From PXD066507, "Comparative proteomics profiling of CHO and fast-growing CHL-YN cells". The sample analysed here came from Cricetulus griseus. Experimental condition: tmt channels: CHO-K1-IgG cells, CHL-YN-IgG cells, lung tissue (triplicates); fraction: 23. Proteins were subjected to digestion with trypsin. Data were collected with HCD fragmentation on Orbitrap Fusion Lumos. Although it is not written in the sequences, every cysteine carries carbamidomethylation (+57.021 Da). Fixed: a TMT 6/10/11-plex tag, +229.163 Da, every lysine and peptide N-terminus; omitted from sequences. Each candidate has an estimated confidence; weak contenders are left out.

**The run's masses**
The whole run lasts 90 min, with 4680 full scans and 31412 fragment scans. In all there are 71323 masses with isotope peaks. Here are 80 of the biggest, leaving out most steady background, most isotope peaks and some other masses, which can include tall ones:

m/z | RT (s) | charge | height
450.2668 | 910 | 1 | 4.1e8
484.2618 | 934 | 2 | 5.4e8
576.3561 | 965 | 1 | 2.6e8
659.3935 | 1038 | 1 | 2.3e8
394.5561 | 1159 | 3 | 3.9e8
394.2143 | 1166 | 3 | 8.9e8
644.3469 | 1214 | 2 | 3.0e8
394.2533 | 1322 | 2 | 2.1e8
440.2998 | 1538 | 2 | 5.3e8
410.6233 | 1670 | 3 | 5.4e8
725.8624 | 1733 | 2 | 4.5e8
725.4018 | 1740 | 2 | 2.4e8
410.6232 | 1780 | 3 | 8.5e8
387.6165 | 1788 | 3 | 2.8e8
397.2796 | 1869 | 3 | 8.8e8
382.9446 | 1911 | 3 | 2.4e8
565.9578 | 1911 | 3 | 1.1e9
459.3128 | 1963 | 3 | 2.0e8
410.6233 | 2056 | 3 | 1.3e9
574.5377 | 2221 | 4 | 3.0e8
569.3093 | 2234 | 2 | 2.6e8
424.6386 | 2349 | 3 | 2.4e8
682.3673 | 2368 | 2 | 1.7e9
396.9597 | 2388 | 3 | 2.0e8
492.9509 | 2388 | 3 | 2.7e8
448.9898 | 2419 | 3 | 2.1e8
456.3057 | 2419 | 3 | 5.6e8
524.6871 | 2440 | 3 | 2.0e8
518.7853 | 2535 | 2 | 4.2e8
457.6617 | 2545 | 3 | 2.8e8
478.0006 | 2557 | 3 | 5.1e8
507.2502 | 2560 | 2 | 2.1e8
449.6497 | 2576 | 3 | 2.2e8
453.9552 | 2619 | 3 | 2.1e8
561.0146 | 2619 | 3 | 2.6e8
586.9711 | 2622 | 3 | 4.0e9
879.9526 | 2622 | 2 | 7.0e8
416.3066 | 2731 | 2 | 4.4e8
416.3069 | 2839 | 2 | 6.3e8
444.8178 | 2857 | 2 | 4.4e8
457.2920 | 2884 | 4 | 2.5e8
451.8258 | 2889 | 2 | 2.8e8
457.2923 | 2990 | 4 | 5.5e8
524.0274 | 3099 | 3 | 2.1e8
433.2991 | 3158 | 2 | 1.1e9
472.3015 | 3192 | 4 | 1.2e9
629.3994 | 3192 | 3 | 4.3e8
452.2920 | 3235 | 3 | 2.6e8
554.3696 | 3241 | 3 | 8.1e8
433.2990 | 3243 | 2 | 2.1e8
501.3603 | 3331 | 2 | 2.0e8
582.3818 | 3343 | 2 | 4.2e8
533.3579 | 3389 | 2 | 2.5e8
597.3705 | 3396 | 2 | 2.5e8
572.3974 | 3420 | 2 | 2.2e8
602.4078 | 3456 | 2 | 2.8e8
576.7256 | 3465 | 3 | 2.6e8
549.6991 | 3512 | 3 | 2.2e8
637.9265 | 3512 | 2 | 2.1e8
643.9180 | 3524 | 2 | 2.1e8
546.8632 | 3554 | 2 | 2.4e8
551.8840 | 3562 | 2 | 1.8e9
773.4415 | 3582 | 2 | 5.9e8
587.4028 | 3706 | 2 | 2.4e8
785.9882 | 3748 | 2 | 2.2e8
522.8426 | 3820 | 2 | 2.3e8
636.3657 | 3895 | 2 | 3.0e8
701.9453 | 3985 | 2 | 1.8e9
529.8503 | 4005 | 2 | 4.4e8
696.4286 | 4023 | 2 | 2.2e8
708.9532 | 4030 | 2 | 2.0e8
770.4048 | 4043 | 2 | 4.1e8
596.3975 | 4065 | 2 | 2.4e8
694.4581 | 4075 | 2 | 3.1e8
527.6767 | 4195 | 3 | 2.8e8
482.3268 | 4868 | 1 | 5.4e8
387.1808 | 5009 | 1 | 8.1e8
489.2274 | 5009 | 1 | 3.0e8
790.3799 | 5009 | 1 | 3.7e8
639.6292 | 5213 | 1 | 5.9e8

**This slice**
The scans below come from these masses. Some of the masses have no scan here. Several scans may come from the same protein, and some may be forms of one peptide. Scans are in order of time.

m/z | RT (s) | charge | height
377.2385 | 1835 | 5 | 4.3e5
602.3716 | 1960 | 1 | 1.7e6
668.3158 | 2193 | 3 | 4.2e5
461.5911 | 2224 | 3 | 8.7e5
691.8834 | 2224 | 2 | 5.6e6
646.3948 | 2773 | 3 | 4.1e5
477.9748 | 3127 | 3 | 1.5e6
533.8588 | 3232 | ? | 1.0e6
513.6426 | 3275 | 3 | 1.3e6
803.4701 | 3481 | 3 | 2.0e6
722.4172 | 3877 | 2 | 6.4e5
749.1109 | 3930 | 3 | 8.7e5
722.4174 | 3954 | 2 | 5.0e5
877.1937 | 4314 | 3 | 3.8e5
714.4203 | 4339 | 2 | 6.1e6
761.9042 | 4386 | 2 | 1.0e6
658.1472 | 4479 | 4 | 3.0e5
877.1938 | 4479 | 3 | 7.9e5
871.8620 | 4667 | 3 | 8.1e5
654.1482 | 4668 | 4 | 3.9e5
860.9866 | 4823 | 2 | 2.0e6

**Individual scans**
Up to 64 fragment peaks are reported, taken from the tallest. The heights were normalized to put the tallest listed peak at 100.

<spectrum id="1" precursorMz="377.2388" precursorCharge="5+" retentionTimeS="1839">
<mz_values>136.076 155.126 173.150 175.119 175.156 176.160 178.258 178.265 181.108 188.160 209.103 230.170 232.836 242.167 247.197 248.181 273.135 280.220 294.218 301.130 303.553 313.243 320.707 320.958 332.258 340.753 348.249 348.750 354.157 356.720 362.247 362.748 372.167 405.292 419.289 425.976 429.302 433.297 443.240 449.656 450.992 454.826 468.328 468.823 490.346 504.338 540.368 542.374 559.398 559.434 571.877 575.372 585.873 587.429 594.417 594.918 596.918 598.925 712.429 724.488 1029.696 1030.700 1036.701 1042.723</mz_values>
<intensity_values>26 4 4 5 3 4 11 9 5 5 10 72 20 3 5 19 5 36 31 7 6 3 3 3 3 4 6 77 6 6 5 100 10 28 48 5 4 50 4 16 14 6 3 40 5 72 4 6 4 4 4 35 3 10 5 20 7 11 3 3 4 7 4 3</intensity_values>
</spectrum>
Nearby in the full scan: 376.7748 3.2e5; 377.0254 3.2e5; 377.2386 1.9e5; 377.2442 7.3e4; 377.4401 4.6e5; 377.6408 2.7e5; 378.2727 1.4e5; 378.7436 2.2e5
Putative peptide: KHIVAYHAAGK
Reliability: near certain
Assignments: 362.748 [b2^2+] | 504.338 [y3] | 230.170 [tag ion] | 433.297 [y2] | 419.289 [b3^2+] | 468.823 [b4^2+] | 575.372 [y4] | 294.218 [b1^2+] | 136.076 [Y immonium] | 209.103 [internal HA] | 372.167 [internal AYH] | 587.429 [b1] | 301.130 [internal YH] | 356.720 [y5^2+] | 273.135 [internal YH-CO] | 181.108 [internal HA-CO] | 559.434 [a1] | 712.429 [y5] | 585.873 [b6^2+] | 242.167 [b2^3+] | 724.488 [b2]

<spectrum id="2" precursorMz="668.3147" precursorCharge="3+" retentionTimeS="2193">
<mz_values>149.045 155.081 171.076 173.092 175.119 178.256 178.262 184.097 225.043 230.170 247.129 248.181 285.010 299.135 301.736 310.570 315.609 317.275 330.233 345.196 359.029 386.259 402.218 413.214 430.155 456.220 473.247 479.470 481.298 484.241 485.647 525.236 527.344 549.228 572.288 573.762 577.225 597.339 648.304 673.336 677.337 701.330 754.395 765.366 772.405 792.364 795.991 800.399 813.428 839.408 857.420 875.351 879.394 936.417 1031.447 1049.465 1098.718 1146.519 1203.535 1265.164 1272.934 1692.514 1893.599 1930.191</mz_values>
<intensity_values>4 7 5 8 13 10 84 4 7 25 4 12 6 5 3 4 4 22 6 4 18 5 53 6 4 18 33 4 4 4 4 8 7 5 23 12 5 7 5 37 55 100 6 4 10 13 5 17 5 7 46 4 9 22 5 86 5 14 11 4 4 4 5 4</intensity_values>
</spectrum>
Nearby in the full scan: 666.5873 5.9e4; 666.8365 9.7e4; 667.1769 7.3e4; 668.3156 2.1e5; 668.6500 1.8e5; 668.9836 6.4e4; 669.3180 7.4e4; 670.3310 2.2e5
Putative peptide: GDP[Oxidation]GEVGPP[Oxidation]GSDGFP[Oxidation]GQR
Reliability: likely
Assignments: 701.330 [b5] | 1049.465 [y10] | 677.337 [y6] | 402.218 [b2] | 857.420 [b7] | 673.336 [a5] | 473.247 [y4] | 230.170 [tag ion] | 572.288 [b4] | 936.417 [y9] | 456.220 [y4-NH3] | 800.399 [b6] | 1146.519 [y11] | 175.119 [y1] | 792.364 [y7] | 573.762 [y11^2+] | 1203.535 [y12] | 772.405 [a6] | 879.394 [y8] | 525.236 [y10^2+] | 155.081 [internal GP] | 839.408 [b7-H2O] | 171.076 [internal P[Oxidation]G] | 577.225 [internal P[Oxidation]GSDGF] | 299.135 [internal P[Oxidation]GQ] | 1031.447 [y10-H2O] | 430.155 [internal P[Oxidation]GSDG]

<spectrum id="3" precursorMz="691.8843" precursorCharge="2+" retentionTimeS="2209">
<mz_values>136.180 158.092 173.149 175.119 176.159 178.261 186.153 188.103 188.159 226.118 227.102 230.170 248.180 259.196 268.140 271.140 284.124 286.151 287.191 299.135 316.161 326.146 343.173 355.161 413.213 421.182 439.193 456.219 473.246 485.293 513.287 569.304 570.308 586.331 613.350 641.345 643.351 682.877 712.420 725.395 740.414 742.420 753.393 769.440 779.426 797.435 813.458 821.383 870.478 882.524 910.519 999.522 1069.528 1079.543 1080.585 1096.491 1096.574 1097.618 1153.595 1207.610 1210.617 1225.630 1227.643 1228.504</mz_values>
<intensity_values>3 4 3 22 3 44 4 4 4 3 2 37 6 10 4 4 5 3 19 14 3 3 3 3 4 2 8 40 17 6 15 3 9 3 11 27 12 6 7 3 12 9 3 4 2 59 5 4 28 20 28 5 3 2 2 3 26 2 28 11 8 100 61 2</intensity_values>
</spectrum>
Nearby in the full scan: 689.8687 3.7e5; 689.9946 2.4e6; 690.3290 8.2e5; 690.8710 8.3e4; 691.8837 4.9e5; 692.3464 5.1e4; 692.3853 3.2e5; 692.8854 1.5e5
Putative peptide: GPEGAVGLP[Oxidation]GQR
Reliability: likely
Assignments: 797.435 [b7] | 456.219 [y4-NH3] | 230.170 [tag ion] | 870.478 [y9] | 910.519 [b8] | 641.345 [b5] | 1096.574 [y11] | 175.119 [y1] | 882.524 [a8] | 287.191 [b1] | 473.246 [y4] | 513.287 [b3] | 299.135 [internal P[Oxidation]GQ] | 643.351 [y6] | 740.414 [b6] | 613.350 [a5] | 259.196 [a1] | 570.308 [b4] | 742.420 [y7] | 712.420 [a6] | 485.293 [a3] | 682.877 [parent-H2O^2+] | 813.458 [y8] | 284.124 [internal PEG] | 999.522 [y10] | 769.440 [a7] | 158.092 [y1-NH3] | 286.151 [y2-NH3] | 725.395 [y7-NH3] | 569.304 [y5-NH3] | 355.161 [internal PEGA] | 343.173 [y3-NH3] | 586.331 [y5] | 1079.543 [y11-NH3] | 227.102 [internal PE] | 1080.585 [b10] | 779.426 [b7-H2O]

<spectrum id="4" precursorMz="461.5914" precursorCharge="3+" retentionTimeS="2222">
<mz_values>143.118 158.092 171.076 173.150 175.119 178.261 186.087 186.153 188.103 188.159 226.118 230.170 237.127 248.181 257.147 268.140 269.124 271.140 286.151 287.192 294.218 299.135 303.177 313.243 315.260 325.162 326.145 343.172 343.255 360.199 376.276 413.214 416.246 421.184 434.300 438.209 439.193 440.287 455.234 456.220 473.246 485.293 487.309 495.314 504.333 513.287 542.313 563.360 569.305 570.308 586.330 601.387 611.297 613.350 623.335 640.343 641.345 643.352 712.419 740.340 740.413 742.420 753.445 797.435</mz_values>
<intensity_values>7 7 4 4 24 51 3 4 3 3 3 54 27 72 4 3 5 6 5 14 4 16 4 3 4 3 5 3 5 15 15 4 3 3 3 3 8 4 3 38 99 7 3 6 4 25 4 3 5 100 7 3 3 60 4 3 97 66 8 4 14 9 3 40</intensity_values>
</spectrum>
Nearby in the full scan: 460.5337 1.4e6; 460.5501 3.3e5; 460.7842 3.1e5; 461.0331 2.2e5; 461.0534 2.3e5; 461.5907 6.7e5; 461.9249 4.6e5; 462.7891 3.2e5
Putative peptide: GPEGAVGLP[Oxidation]GQR
Reliability: very likely
Assignments: 570.308 [b4] | 473.246 [y4] | 641.345 [b5] | 643.352 [y6] | 613.350 [a5] | 230.170 [tag ion] | 797.435 [b7] | 456.220 [y4-NH3] | 237.127 [y4^2+] | 513.287 [b3] | 175.119 [y1] | 299.135 [internal P[Oxidation]GQ] | 360.199 [y3] | 287.192 [b1] | 740.413 [b6] | 742.420 [y7] | 712.419 [a6] | 586.330 [y5] | 485.293 [a3] | 158.092 [y1-NH3] | 286.151 [y2-NH3] | 569.305 [y5-NH3] | 171.076 [internal P[Oxidation]G] | 623.335 [b5-H2O] | 303.177 [y2] | 542.313 [a4] | 186.087 [internal GQ] | 455.234 [y4-H2O] | 343.172 [y3-NH3]

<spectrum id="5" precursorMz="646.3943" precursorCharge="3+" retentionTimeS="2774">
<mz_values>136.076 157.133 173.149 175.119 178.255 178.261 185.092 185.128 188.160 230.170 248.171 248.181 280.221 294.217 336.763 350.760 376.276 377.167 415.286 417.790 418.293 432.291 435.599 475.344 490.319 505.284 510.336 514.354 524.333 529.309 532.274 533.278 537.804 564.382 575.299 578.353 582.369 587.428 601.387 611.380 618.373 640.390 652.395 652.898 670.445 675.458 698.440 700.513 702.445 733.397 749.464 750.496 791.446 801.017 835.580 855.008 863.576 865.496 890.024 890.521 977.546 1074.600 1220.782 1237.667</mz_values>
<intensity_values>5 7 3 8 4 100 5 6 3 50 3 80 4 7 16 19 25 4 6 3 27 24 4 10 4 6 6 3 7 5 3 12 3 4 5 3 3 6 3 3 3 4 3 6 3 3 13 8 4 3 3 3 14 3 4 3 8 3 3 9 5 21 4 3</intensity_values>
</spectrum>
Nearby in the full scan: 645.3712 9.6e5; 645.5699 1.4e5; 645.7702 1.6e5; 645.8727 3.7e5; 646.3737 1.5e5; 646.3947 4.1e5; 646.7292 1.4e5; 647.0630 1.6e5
Putative peptide: KLYPSVGKPSSS
Reliability: near certain
Assignments: 230.170 [tag ion] | 432.291 [b3^2+] | 1074.600 [y9] | 350.760 [b2^2+] | 791.446 [y6] | 698.440 [internal PSVGK] | 890.521 [y7] | 863.576 [b3] | 700.513 [b2] | 294.217 [b1^2+] | 524.333 [b5^2+] | 587.428 [b1] | 977.546 [y8] | 136.076 [Y immonium] | 835.580 [a3] | 377.167 [y4] | 640.390 [parent-H2O^3+] | 601.387 [internal SVGK] | 514.354 [internal VGK] | 1237.667 [y10] | 537.804 [y9^2+]

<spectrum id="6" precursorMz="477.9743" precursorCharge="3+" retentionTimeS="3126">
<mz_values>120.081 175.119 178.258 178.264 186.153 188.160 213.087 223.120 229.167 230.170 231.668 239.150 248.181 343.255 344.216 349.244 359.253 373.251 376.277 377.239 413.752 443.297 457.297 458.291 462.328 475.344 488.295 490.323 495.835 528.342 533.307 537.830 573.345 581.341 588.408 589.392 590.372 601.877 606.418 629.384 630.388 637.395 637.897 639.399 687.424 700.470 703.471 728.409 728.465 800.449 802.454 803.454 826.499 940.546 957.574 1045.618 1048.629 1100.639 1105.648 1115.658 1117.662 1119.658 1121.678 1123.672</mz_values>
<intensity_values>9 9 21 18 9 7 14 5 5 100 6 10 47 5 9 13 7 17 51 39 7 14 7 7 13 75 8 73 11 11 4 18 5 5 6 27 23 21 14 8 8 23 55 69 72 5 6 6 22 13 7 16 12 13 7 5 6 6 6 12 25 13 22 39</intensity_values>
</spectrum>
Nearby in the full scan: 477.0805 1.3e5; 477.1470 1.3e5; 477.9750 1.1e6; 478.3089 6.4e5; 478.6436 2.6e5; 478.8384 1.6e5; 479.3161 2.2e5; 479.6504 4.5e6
Putative peptide: FIVRPDVK
Reliability: near certain
Assignments: 230.170 [tag ion] | 475.344 [y2] | 490.323 [b2] | 687.424 [y4] | 376.277 [y1] | 377.239 [b1] | 589.392 [b3] | 590.372 [y3] | 728.465 [b4-NH3] | 373.251 [b4^2+] | 213.087 [internal PD] | 940.546 [b6-NH3] | 349.244 [a1] | 462.328 [a2] | 826.499 [y5-NH3] | 528.342 [y7^2+] | 344.216 [y4^2+] | 120.081 [F immonium] | 413.752 [y5-NH3^2+] | 957.574 [b6] | 359.253 [y1-NH3] | 573.345 [y3-NH3]

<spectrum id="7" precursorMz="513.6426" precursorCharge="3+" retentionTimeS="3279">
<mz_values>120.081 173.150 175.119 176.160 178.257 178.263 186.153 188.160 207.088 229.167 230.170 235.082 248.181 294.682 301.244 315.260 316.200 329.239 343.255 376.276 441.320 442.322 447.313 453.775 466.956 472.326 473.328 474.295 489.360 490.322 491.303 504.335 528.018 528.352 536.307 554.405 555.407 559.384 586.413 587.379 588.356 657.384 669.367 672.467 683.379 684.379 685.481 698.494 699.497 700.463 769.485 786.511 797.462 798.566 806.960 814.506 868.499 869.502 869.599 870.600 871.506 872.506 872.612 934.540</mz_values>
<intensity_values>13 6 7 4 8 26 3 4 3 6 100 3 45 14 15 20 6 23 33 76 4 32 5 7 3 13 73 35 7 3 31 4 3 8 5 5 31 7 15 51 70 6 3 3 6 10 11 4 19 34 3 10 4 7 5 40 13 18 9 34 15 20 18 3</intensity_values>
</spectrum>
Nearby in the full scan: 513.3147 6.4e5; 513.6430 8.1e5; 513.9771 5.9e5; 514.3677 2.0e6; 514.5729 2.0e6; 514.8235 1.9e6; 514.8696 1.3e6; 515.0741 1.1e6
Putative peptide: IMLLNHPDK
Reliability: likely
Not ruled out: IMILNHPDK (long shot)
These differ only by I and L, which have the same mass.
Assignments for the leading candidate: 230.170 [tag ion] | 376.276 [y1] | 588.356 [y3] | 587.379 [b3] | 814.506 [b5] | 474.295 [b2] | 700.463 [b4] | 343.255 [b1] | 491.303 [y2] | 315.260 [a1] | 294.682 [y3^2+] | 786.511 [a5] | 559.384 [a3] | 672.467 [a4] | 934.540 [b6-NH3]

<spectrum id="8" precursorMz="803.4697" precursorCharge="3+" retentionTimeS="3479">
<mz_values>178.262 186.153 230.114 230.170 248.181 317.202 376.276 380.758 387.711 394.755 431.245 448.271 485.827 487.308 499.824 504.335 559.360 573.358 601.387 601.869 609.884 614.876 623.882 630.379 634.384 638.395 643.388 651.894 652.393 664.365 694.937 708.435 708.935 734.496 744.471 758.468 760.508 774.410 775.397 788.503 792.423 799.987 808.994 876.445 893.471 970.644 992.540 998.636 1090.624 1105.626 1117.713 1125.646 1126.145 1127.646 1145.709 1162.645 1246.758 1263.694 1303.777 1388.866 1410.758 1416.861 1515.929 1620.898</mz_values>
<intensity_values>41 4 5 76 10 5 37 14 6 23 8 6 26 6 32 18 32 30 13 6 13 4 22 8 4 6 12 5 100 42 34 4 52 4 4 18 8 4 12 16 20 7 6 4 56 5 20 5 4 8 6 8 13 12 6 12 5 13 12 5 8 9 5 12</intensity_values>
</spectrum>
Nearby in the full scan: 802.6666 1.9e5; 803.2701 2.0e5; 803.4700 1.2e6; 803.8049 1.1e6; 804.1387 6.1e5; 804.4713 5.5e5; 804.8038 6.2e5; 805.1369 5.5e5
Putative peptide: SNKPLFTGLVTQCQK
Reliability: near certain
Assignments: 652.393 [b8^2+] | 230.170 [tag ion] | 893.471 [y5] | 708.935 [b9^2+] | 664.365 [y3] | 376.276 [y1] | 499.824 [b5^2+] | 573.358 [b6^2+] | 394.755 [b3^2+] | 623.882 [b7^2+] | 792.423 [y4] | 992.540 [y6] | 504.335 [y2] | 758.468 [b10^2+] | 788.503 [b3] | 1263.694 [y9] | 1162.645 [y8] | 775.397 [y4-NH3] | 1303.777 [b8] | 1620.898 [y12] | 643.388 [b8-H2O^2+] | 1416.861 [b9] | 760.508 [a3] | 1105.626 [y7] | 431.245 [b2] | 1410.758 [y10] | 799.987 [b11-H2O^2+] | 808.994 [b11^2+] | 1117.713 [a6] | 487.308 [y2-NH3] | 1145.709 [b6] | 1515.929 [b10] | 970.644 [a5] | 1388.866 [a9] | 998.636 [b5] | 230.114 [internal TQ] | 317.202 [b1] | 1246.758 [b7] | 614.876 [b7-H2O^2+] | 774.410 [y4-H2O] | 876.445 [y5-NH3]

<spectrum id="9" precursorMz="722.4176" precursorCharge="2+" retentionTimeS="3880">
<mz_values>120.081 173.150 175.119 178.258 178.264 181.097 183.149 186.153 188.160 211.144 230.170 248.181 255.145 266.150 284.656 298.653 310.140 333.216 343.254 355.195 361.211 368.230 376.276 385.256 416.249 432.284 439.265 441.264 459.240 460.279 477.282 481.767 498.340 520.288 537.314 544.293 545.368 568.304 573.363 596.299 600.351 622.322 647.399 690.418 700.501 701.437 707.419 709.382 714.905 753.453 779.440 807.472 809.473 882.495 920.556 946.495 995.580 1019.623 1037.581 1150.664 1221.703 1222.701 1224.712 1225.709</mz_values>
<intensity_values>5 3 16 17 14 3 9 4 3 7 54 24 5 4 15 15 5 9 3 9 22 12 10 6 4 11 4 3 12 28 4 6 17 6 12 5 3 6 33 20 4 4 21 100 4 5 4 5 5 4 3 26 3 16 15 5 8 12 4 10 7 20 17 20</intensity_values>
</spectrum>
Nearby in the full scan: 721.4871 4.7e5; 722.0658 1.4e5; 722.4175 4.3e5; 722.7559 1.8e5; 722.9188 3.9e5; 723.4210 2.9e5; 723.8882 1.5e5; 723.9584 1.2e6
Putative peptide: MVLPM[Oxidation]ELPIR
Reliability: near certain
Assignments: 690.418 [parent-CH4SO^2+] | 230.170 [tag ion] | 573.363 [b3] | 460.279 [b2] | 807.472 [y7-CH4SO] | 361.211 [b1] | 498.340 [y4] | 882.495 [b6-CH4SO] | 175.119 [y1] | 920.556 [y8-CH4SO] | 368.230 [y3-NH3] | 1019.623 [y9-CH4SO] | 432.284 [a2] | 333.216 [a1] | 995.580 [b7-CH4SO] | 385.256 [y3] | 946.495 [b6] | 753.453 [b5-CH4SO] | 545.368 [a3]

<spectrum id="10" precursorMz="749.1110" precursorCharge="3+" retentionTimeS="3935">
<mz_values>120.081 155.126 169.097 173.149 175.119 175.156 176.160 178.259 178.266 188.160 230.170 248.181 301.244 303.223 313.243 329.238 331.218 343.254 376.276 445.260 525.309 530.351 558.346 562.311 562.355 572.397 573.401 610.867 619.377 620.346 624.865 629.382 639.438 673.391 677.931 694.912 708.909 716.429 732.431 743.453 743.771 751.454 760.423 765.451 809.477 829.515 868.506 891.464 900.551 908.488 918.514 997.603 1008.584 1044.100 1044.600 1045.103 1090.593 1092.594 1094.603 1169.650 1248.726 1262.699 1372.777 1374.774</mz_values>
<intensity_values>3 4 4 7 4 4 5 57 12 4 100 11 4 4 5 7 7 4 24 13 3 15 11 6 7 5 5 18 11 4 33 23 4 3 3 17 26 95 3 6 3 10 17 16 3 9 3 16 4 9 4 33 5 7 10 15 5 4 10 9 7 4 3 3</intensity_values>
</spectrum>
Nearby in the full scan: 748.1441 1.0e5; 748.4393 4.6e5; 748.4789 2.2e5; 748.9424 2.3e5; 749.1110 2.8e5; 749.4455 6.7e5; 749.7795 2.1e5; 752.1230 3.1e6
Putative peptide: TNLAMMKPALPGWK
Reliability: near certain
Assignments: 230.170 [tag ion] | 716.429 [y4] | 624.865 [b7^2+] | 997.603 [y7] | 708.909 [b9^2+] | 376.276 [y1] | 629.382 [b4] | 760.423 [b5] | 765.451 [b10^2+] | 891.464 [b6] | 530.351 [a3] | 445.260 [b2] | 619.377 [y3] | 558.346 [b3] | 829.515 [y5] | 562.355 [y2] | 1248.726 [b7] | 331.218 [b1] | 743.453 [y9^2+] | 620.346 [internal MMK] | 169.097 [internal PA] | 303.223 [a1] | 639.438 [internal KPAL] | 900.551 [y6] | 677.931 [y8^2+] | 732.431 [a5] | 673.391 [b8^2+]

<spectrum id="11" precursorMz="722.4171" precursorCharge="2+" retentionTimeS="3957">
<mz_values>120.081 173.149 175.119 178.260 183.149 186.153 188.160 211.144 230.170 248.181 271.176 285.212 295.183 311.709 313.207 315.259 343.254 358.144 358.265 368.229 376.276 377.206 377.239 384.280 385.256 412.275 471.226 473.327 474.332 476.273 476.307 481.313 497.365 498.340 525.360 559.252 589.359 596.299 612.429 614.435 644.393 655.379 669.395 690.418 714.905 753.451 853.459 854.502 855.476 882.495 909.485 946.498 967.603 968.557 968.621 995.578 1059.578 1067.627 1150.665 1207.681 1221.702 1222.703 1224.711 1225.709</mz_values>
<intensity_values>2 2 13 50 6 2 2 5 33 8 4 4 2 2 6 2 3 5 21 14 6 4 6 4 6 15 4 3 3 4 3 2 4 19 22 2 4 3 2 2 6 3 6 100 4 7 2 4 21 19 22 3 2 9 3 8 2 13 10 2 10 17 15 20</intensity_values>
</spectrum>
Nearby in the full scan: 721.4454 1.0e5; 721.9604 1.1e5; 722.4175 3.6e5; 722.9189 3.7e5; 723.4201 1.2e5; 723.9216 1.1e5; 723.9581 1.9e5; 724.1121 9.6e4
The same precursor as scan 9. A modification may sit on another residue here, which would move the fragments between the two sites. The peaks in common include that scan's b6, y1, y3 and y4.
Putative peptide: M[Oxidation]VLPMELPIR
Reliability: near certain
Assignments: 690.418 [parent-CH4SO^2+] | 230.170 [tag ion] | 525.360 [b3-CH4SO] | 855.476 [y7] | 882.495 [b6-CH4SO] | 498.340 [y4] | 412.275 [b2-CH4SO] | 368.229 [y3-NH3] | 175.119 [y1] | 1067.627 [y9] | 968.557 [y8] | 995.578 [b7-CH4SO] | 753.451 [b5-CH4SO] | 385.256 [y3] | 589.359 [b3] | 377.206 [b1] | 476.273 [b2] | 271.176 [y2-NH3] | 946.498 [b6] | 481.313 [y4-NH3] | 1059.578 [b7]

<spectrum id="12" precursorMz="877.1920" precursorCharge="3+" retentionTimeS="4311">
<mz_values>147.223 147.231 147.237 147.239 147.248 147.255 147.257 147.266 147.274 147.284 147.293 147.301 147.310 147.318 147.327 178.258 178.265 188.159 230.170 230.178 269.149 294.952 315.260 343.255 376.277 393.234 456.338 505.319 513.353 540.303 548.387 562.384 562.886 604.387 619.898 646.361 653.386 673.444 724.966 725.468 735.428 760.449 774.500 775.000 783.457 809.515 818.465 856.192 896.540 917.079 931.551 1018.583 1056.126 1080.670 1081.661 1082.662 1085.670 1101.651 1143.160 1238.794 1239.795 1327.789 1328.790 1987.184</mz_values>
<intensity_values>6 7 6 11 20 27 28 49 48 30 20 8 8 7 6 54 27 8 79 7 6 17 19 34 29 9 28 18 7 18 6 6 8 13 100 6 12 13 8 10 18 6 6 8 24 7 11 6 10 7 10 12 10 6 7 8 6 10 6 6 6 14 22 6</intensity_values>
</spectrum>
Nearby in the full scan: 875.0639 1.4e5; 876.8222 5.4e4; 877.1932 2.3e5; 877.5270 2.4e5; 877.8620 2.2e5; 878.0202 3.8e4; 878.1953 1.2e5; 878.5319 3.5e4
Putative peptide: ILPNKVDPLVSLM[Oxidation]MVEK
Reliability: near certain
Assignments: 619.898 [b7^2+] | 230.170 [tag ion] | 343.255 [b1] | 376.277 [y1] | 456.338 [b2] | 783.457 [internal PNKVD] | 1328.790 [y10-CH4SO iso1] | 315.260 [a1] | 735.428 [y4] | 505.319 [y2] | 1327.789 [y10-CH4SO] | 604.387 [y3] | 1018.583 [y7-CH4SO] | 818.465 [y5-CH4SO] | 725.468 [b9^2+ iso1] | 931.551 [y6-CH4SO] | 775.000 [b10^2+ iso1] | 724.966 [b9^2+] | 562.886 [b6^2+ iso1] | 774.500 [b10^2+] | 1239.795 [b7 iso1] | 562.384 [b6^2+] | 1238.794 [b7]

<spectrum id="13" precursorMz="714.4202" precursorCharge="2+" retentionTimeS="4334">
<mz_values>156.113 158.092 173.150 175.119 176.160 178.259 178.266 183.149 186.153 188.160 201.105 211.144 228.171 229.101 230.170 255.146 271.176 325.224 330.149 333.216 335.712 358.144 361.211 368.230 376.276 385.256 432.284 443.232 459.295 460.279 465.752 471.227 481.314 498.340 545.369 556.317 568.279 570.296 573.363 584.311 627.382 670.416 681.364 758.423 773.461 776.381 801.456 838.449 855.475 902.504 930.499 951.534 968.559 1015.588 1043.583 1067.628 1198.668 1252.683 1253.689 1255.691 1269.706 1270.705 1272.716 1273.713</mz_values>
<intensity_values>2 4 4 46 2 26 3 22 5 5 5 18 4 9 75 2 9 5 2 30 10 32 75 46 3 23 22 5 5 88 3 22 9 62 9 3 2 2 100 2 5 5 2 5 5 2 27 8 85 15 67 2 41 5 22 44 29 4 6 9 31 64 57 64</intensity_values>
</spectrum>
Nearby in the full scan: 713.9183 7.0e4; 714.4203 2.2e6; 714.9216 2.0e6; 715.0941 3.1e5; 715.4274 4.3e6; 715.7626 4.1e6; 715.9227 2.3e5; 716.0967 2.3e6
Against scan 11, this peptide measures about 15.99 Da lighter. The peaks in common include that scan's y1, y3, y4, y7, y8 and y9. Shifted by that mass: scan 11's b1 to 361.211, b2 to 460.279, b3 to 573.363, b6 to 930.499, b7 to 1043.583.
Putative peptide: MVLPMELPIR
Reliability: near certain
Assignments: 573.363 [b3] | 460.279 [b2] | 855.475 [y7] | 361.211 [b1] | 230.170 [tag ion] | 930.499 [b6] | 498.340 [y4] | 368.230 [y3-NH3] | 175.119 [y1] | 1067.628 [y9] | 968.559 [y8] | 358.144 [internal PME] | 333.216 [a1] | 801.456 [b5] | 385.256 [y3] | 1043.583 [b7] | 471.227 [internal LPME] | 183.149 [internal LP-CO] | 432.284 [a2] | 211.144 [internal LP] | 902.504 [a6] | 545.369 [a3] | 481.314 [y4-NH3] | 271.176 [y2-NH3] | 229.101 [internal PM] | 838.449 [y7-NH3] | 758.423 [y6] | 670.416 [b4] | 773.461 [a5] | 627.382 [y5] | 201.105 [internal PM-CO] | 1015.588 [a7] | 158.092 [y1-NH3] | 681.364 [internal PMELPI] | 568.279 [internal PMELP] | 951.534 [y8-NH3]

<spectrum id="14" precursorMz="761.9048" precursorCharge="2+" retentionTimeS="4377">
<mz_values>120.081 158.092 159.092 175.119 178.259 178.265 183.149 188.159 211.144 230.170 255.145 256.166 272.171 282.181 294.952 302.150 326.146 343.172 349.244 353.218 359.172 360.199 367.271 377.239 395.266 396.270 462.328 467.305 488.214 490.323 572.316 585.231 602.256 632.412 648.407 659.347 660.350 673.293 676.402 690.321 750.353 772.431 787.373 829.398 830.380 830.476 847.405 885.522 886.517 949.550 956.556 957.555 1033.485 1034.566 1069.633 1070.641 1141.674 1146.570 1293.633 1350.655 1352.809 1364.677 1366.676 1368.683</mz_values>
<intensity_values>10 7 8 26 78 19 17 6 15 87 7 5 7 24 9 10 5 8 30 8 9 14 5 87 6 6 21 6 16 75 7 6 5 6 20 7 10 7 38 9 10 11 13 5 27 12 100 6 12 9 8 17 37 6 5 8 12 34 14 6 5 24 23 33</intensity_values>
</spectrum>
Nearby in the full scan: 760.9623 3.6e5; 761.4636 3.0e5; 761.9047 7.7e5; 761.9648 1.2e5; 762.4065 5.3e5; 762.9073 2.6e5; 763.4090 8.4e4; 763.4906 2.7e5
Putative peptide: FLWPGFGENAR
Reliability: near certain
Assignments: 847.405 [y8] | 377.239 [b1] | 230.170 [tag ion] | 490.323 [b2] | 676.402 [b3] | 1033.485 [y9] | 1146.570 [y10] | 349.244 [a1] | 830.380 [y8-NH3] | 175.119 [y1] | 462.328 [a2] | 648.407 [a3] | 488.214 [internal PGFGE] | 360.199 [y3] | 830.476 [b5] | 750.353 [y7] | 302.150 [internal PGF] | 120.081 [F immonium] | 359.172 [internal PGFG] | 343.172 [y3-NH3] | 159.092 [W immonium] | 158.092 [y1-NH3] | 1034.566 [b7] | 829.398 [y8-H2O] | 602.256 [internal PGFGEN]

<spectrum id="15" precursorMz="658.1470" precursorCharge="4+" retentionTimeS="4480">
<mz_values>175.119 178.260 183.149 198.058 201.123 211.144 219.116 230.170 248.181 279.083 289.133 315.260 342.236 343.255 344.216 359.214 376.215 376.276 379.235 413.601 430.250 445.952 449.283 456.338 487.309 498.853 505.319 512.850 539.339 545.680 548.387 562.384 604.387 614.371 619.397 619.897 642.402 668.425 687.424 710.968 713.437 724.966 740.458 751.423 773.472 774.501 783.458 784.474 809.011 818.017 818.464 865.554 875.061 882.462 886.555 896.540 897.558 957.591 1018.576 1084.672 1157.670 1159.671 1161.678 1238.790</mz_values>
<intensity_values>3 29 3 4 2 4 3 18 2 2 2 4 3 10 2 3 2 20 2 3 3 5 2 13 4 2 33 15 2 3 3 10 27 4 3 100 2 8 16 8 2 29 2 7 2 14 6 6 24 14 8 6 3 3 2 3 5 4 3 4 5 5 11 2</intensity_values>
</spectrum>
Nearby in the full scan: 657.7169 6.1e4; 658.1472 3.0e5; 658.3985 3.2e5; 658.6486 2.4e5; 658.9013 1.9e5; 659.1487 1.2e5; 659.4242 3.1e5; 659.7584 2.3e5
The same neutral mass as scan 12, at another charge, but 3 min later. A modification may sit on another residue here, which would move the fragments between the two sites. Shared peaks include scan 12's b6^2+, b7, b7^2+, b9^2+, b10^2+, y1, y2 and y3.
Putative peptide: ILPNKVDPLVSLMM[Oxidation]VEK
Reliability: near certain
Assignments: 619.897 [b7^2+] | 505.319 [y2] | 724.966 [b9^2+] | 604.387 [y3] | 809.011 [b11-H2O^2+] | 376.276 [y1] | 230.170 [tag ion] | 687.424 [y4-CH4SO] | 512.850 [b5^2+] | 818.017 [b11^2+] | 774.501 [b10^2+] | 456.338 [b2] | 562.384 [b6^2+] | 343.255 [b1] | 668.425 [b8^2+] | 818.464 [y5-CH4SO] | 751.423 [y4] | 783.458 [internal PNKVD] | 865.554 [b12-H2O^2+] | 315.260 [a1] | 211.144 [internal LP] | 487.309 [y2-H2O] | 183.149 [internal LP-CO] | 882.462 [y5] | 1018.576 [y7-CH4SO] | 279.083 [internal MM[Oxidation]] | 1238.790 [b7] | 201.123 [internal SL] | 376.215 [y4^2+] | 344.216 [y4-CH4SO^2+]
Probably mixed in: EAIVAALLMR, charge 2, m/z 658.40; its peaks: 175.119 [y1] | 430.250 [b2] | 642.402 [b4] | 713.437 [b5] | 773.472 [y7] | 784.474 [b6] | 886.555 [y8] | 897.558 [b7] | 957.591 [y9]

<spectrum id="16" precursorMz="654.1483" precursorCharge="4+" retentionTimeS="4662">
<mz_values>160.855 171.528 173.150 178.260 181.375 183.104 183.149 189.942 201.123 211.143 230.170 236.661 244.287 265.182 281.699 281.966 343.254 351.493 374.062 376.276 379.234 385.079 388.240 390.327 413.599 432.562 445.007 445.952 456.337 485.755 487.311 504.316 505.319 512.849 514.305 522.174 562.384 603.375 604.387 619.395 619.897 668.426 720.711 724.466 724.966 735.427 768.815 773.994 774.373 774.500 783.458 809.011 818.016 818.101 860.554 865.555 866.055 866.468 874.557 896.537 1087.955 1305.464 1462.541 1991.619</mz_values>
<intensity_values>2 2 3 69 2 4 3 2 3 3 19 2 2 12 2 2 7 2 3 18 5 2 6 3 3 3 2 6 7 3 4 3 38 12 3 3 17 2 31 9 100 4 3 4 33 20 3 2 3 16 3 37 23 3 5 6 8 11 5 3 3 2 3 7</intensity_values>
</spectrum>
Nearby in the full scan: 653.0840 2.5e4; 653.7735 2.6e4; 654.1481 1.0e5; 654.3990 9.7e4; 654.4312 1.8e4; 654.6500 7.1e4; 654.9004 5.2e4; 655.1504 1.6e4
Against scan 12, the neutral mass is about 15.99 Da lighter. Shared peaks include scan 12's b6^2+, b7^2+, b9^2+, b10^2+, y1, y2, y3 and y4.
Putative peptide: ILPNKVDPLVSLMMVEK
Reliability: near certain
Assignments: 619.897 [b7^2+] | 505.319 [y2] | 809.011 [b11-H2O^2+] | 724.966 [b9^2+] | 604.387 [y3] | 818.016 [b11^2+] | 735.427 [y4] | 230.170 [tag ion] | 376.276 [y1] | 562.384 [b6^2+] | 774.500 [b10^2+] | 512.849 [b5^2+] | 866.468 [y5] | 866.055 [b12-H2O^2+ iso1] | 343.254 [b1] | 456.337 [b2] | 865.555 [b12-H2O^2+] | 874.557 [b12^2+] | 668.426 [b8^2+] | 487.311 [y2-H2O] | 183.149 [internal LP-CO] | 783.458 [internal PNKVD] | 201.123 [internal SL] | 211.143 [internal LP]

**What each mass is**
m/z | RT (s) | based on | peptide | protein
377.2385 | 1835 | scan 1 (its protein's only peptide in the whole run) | KHIVAYHAAGK | 60S ribosomal protein L6 (G3I8T9) (rests on one peptide)
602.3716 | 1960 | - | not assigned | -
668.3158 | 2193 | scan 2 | GDP[Oxidation]GEVGPP[Oxidation]GSDGFP[Oxidation]GQR (uncertain) | Collagen, type IV, alpha 4 (A0A8C2N1Z7), if the peptide is right
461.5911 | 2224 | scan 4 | GPEGAVGLP[Oxidation]GQR | Collagen, type IV, alpha 4 (A0A8C2N1Z7)
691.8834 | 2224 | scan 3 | GPEGAVGLP[Oxidation]GQR (uncertain) | Collagen, type IV, alpha 4 (A0A8C2N1Z7), if the peptide is right
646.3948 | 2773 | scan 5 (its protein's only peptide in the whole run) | KLYPSVGKPSSS | Mtfp1 (rests on one peptide)
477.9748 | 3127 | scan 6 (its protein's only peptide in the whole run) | FIVRPDVK | Tbcd (rests on one peptide)
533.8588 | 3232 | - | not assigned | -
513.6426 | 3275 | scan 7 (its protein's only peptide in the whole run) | IMLLNHPDK (I or L uncertain) | Dnajc19 (rests on one peptide)
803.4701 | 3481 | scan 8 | SNKPLFTGLVTQCQK | Naxe
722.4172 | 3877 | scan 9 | MVLPM[Oxidation]ELPIR | COX2
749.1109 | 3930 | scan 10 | TNLAMMKPALPGWK | Phosphoenolpyruvate carboxykinase [GTP], mitochondrial (A0A8C2QNK4)
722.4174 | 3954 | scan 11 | M[Oxidation]VLPMELPIR | COX2
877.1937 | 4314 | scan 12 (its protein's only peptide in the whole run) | ILPNKVDPLVSLM[Oxidation]MVEK | 26S protease regulatory subunit 8 (G3HCU8) (rests on one peptide)
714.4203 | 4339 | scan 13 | MVLPMELPIR | COX2
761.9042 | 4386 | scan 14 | FLWPGFGENAR | Phosphoenolpyruvate carboxykinase [GTP], mitochondrial (A0A8C2QNK4)
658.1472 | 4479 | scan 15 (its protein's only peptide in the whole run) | ILPNKVDPLVSLMM[Oxidation]VEK | 26S protease regulatory subunit 8 (G3HCU8) (rests on one peptide)
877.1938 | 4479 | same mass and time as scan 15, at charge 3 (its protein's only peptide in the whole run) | ILPNKVDPLVSLMM[Oxidation]VEK | 26S protease regulatory subunit 8 (G3HCU8) (rests on one peptide)
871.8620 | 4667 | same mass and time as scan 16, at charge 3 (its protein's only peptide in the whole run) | ILPNKVDPLVSLMMVEK | 26S protease regulatory subunit 8 (G3HCU8) (rests on one peptide)
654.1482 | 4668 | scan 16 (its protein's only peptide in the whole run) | ILPNKVDPLVSLMMVEK | 26S protease regulatory subunit 8 (G3HCU8) (rests on one peptide)
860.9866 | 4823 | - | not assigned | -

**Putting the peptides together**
- Scans 10 and 14: 2 peptides of Phosphoenolpyruvate carboxykinase [GTP], mitochondrial (A0A8C2QNK4). These scans cover residues 336-349 and 570-580 of its 667 residues.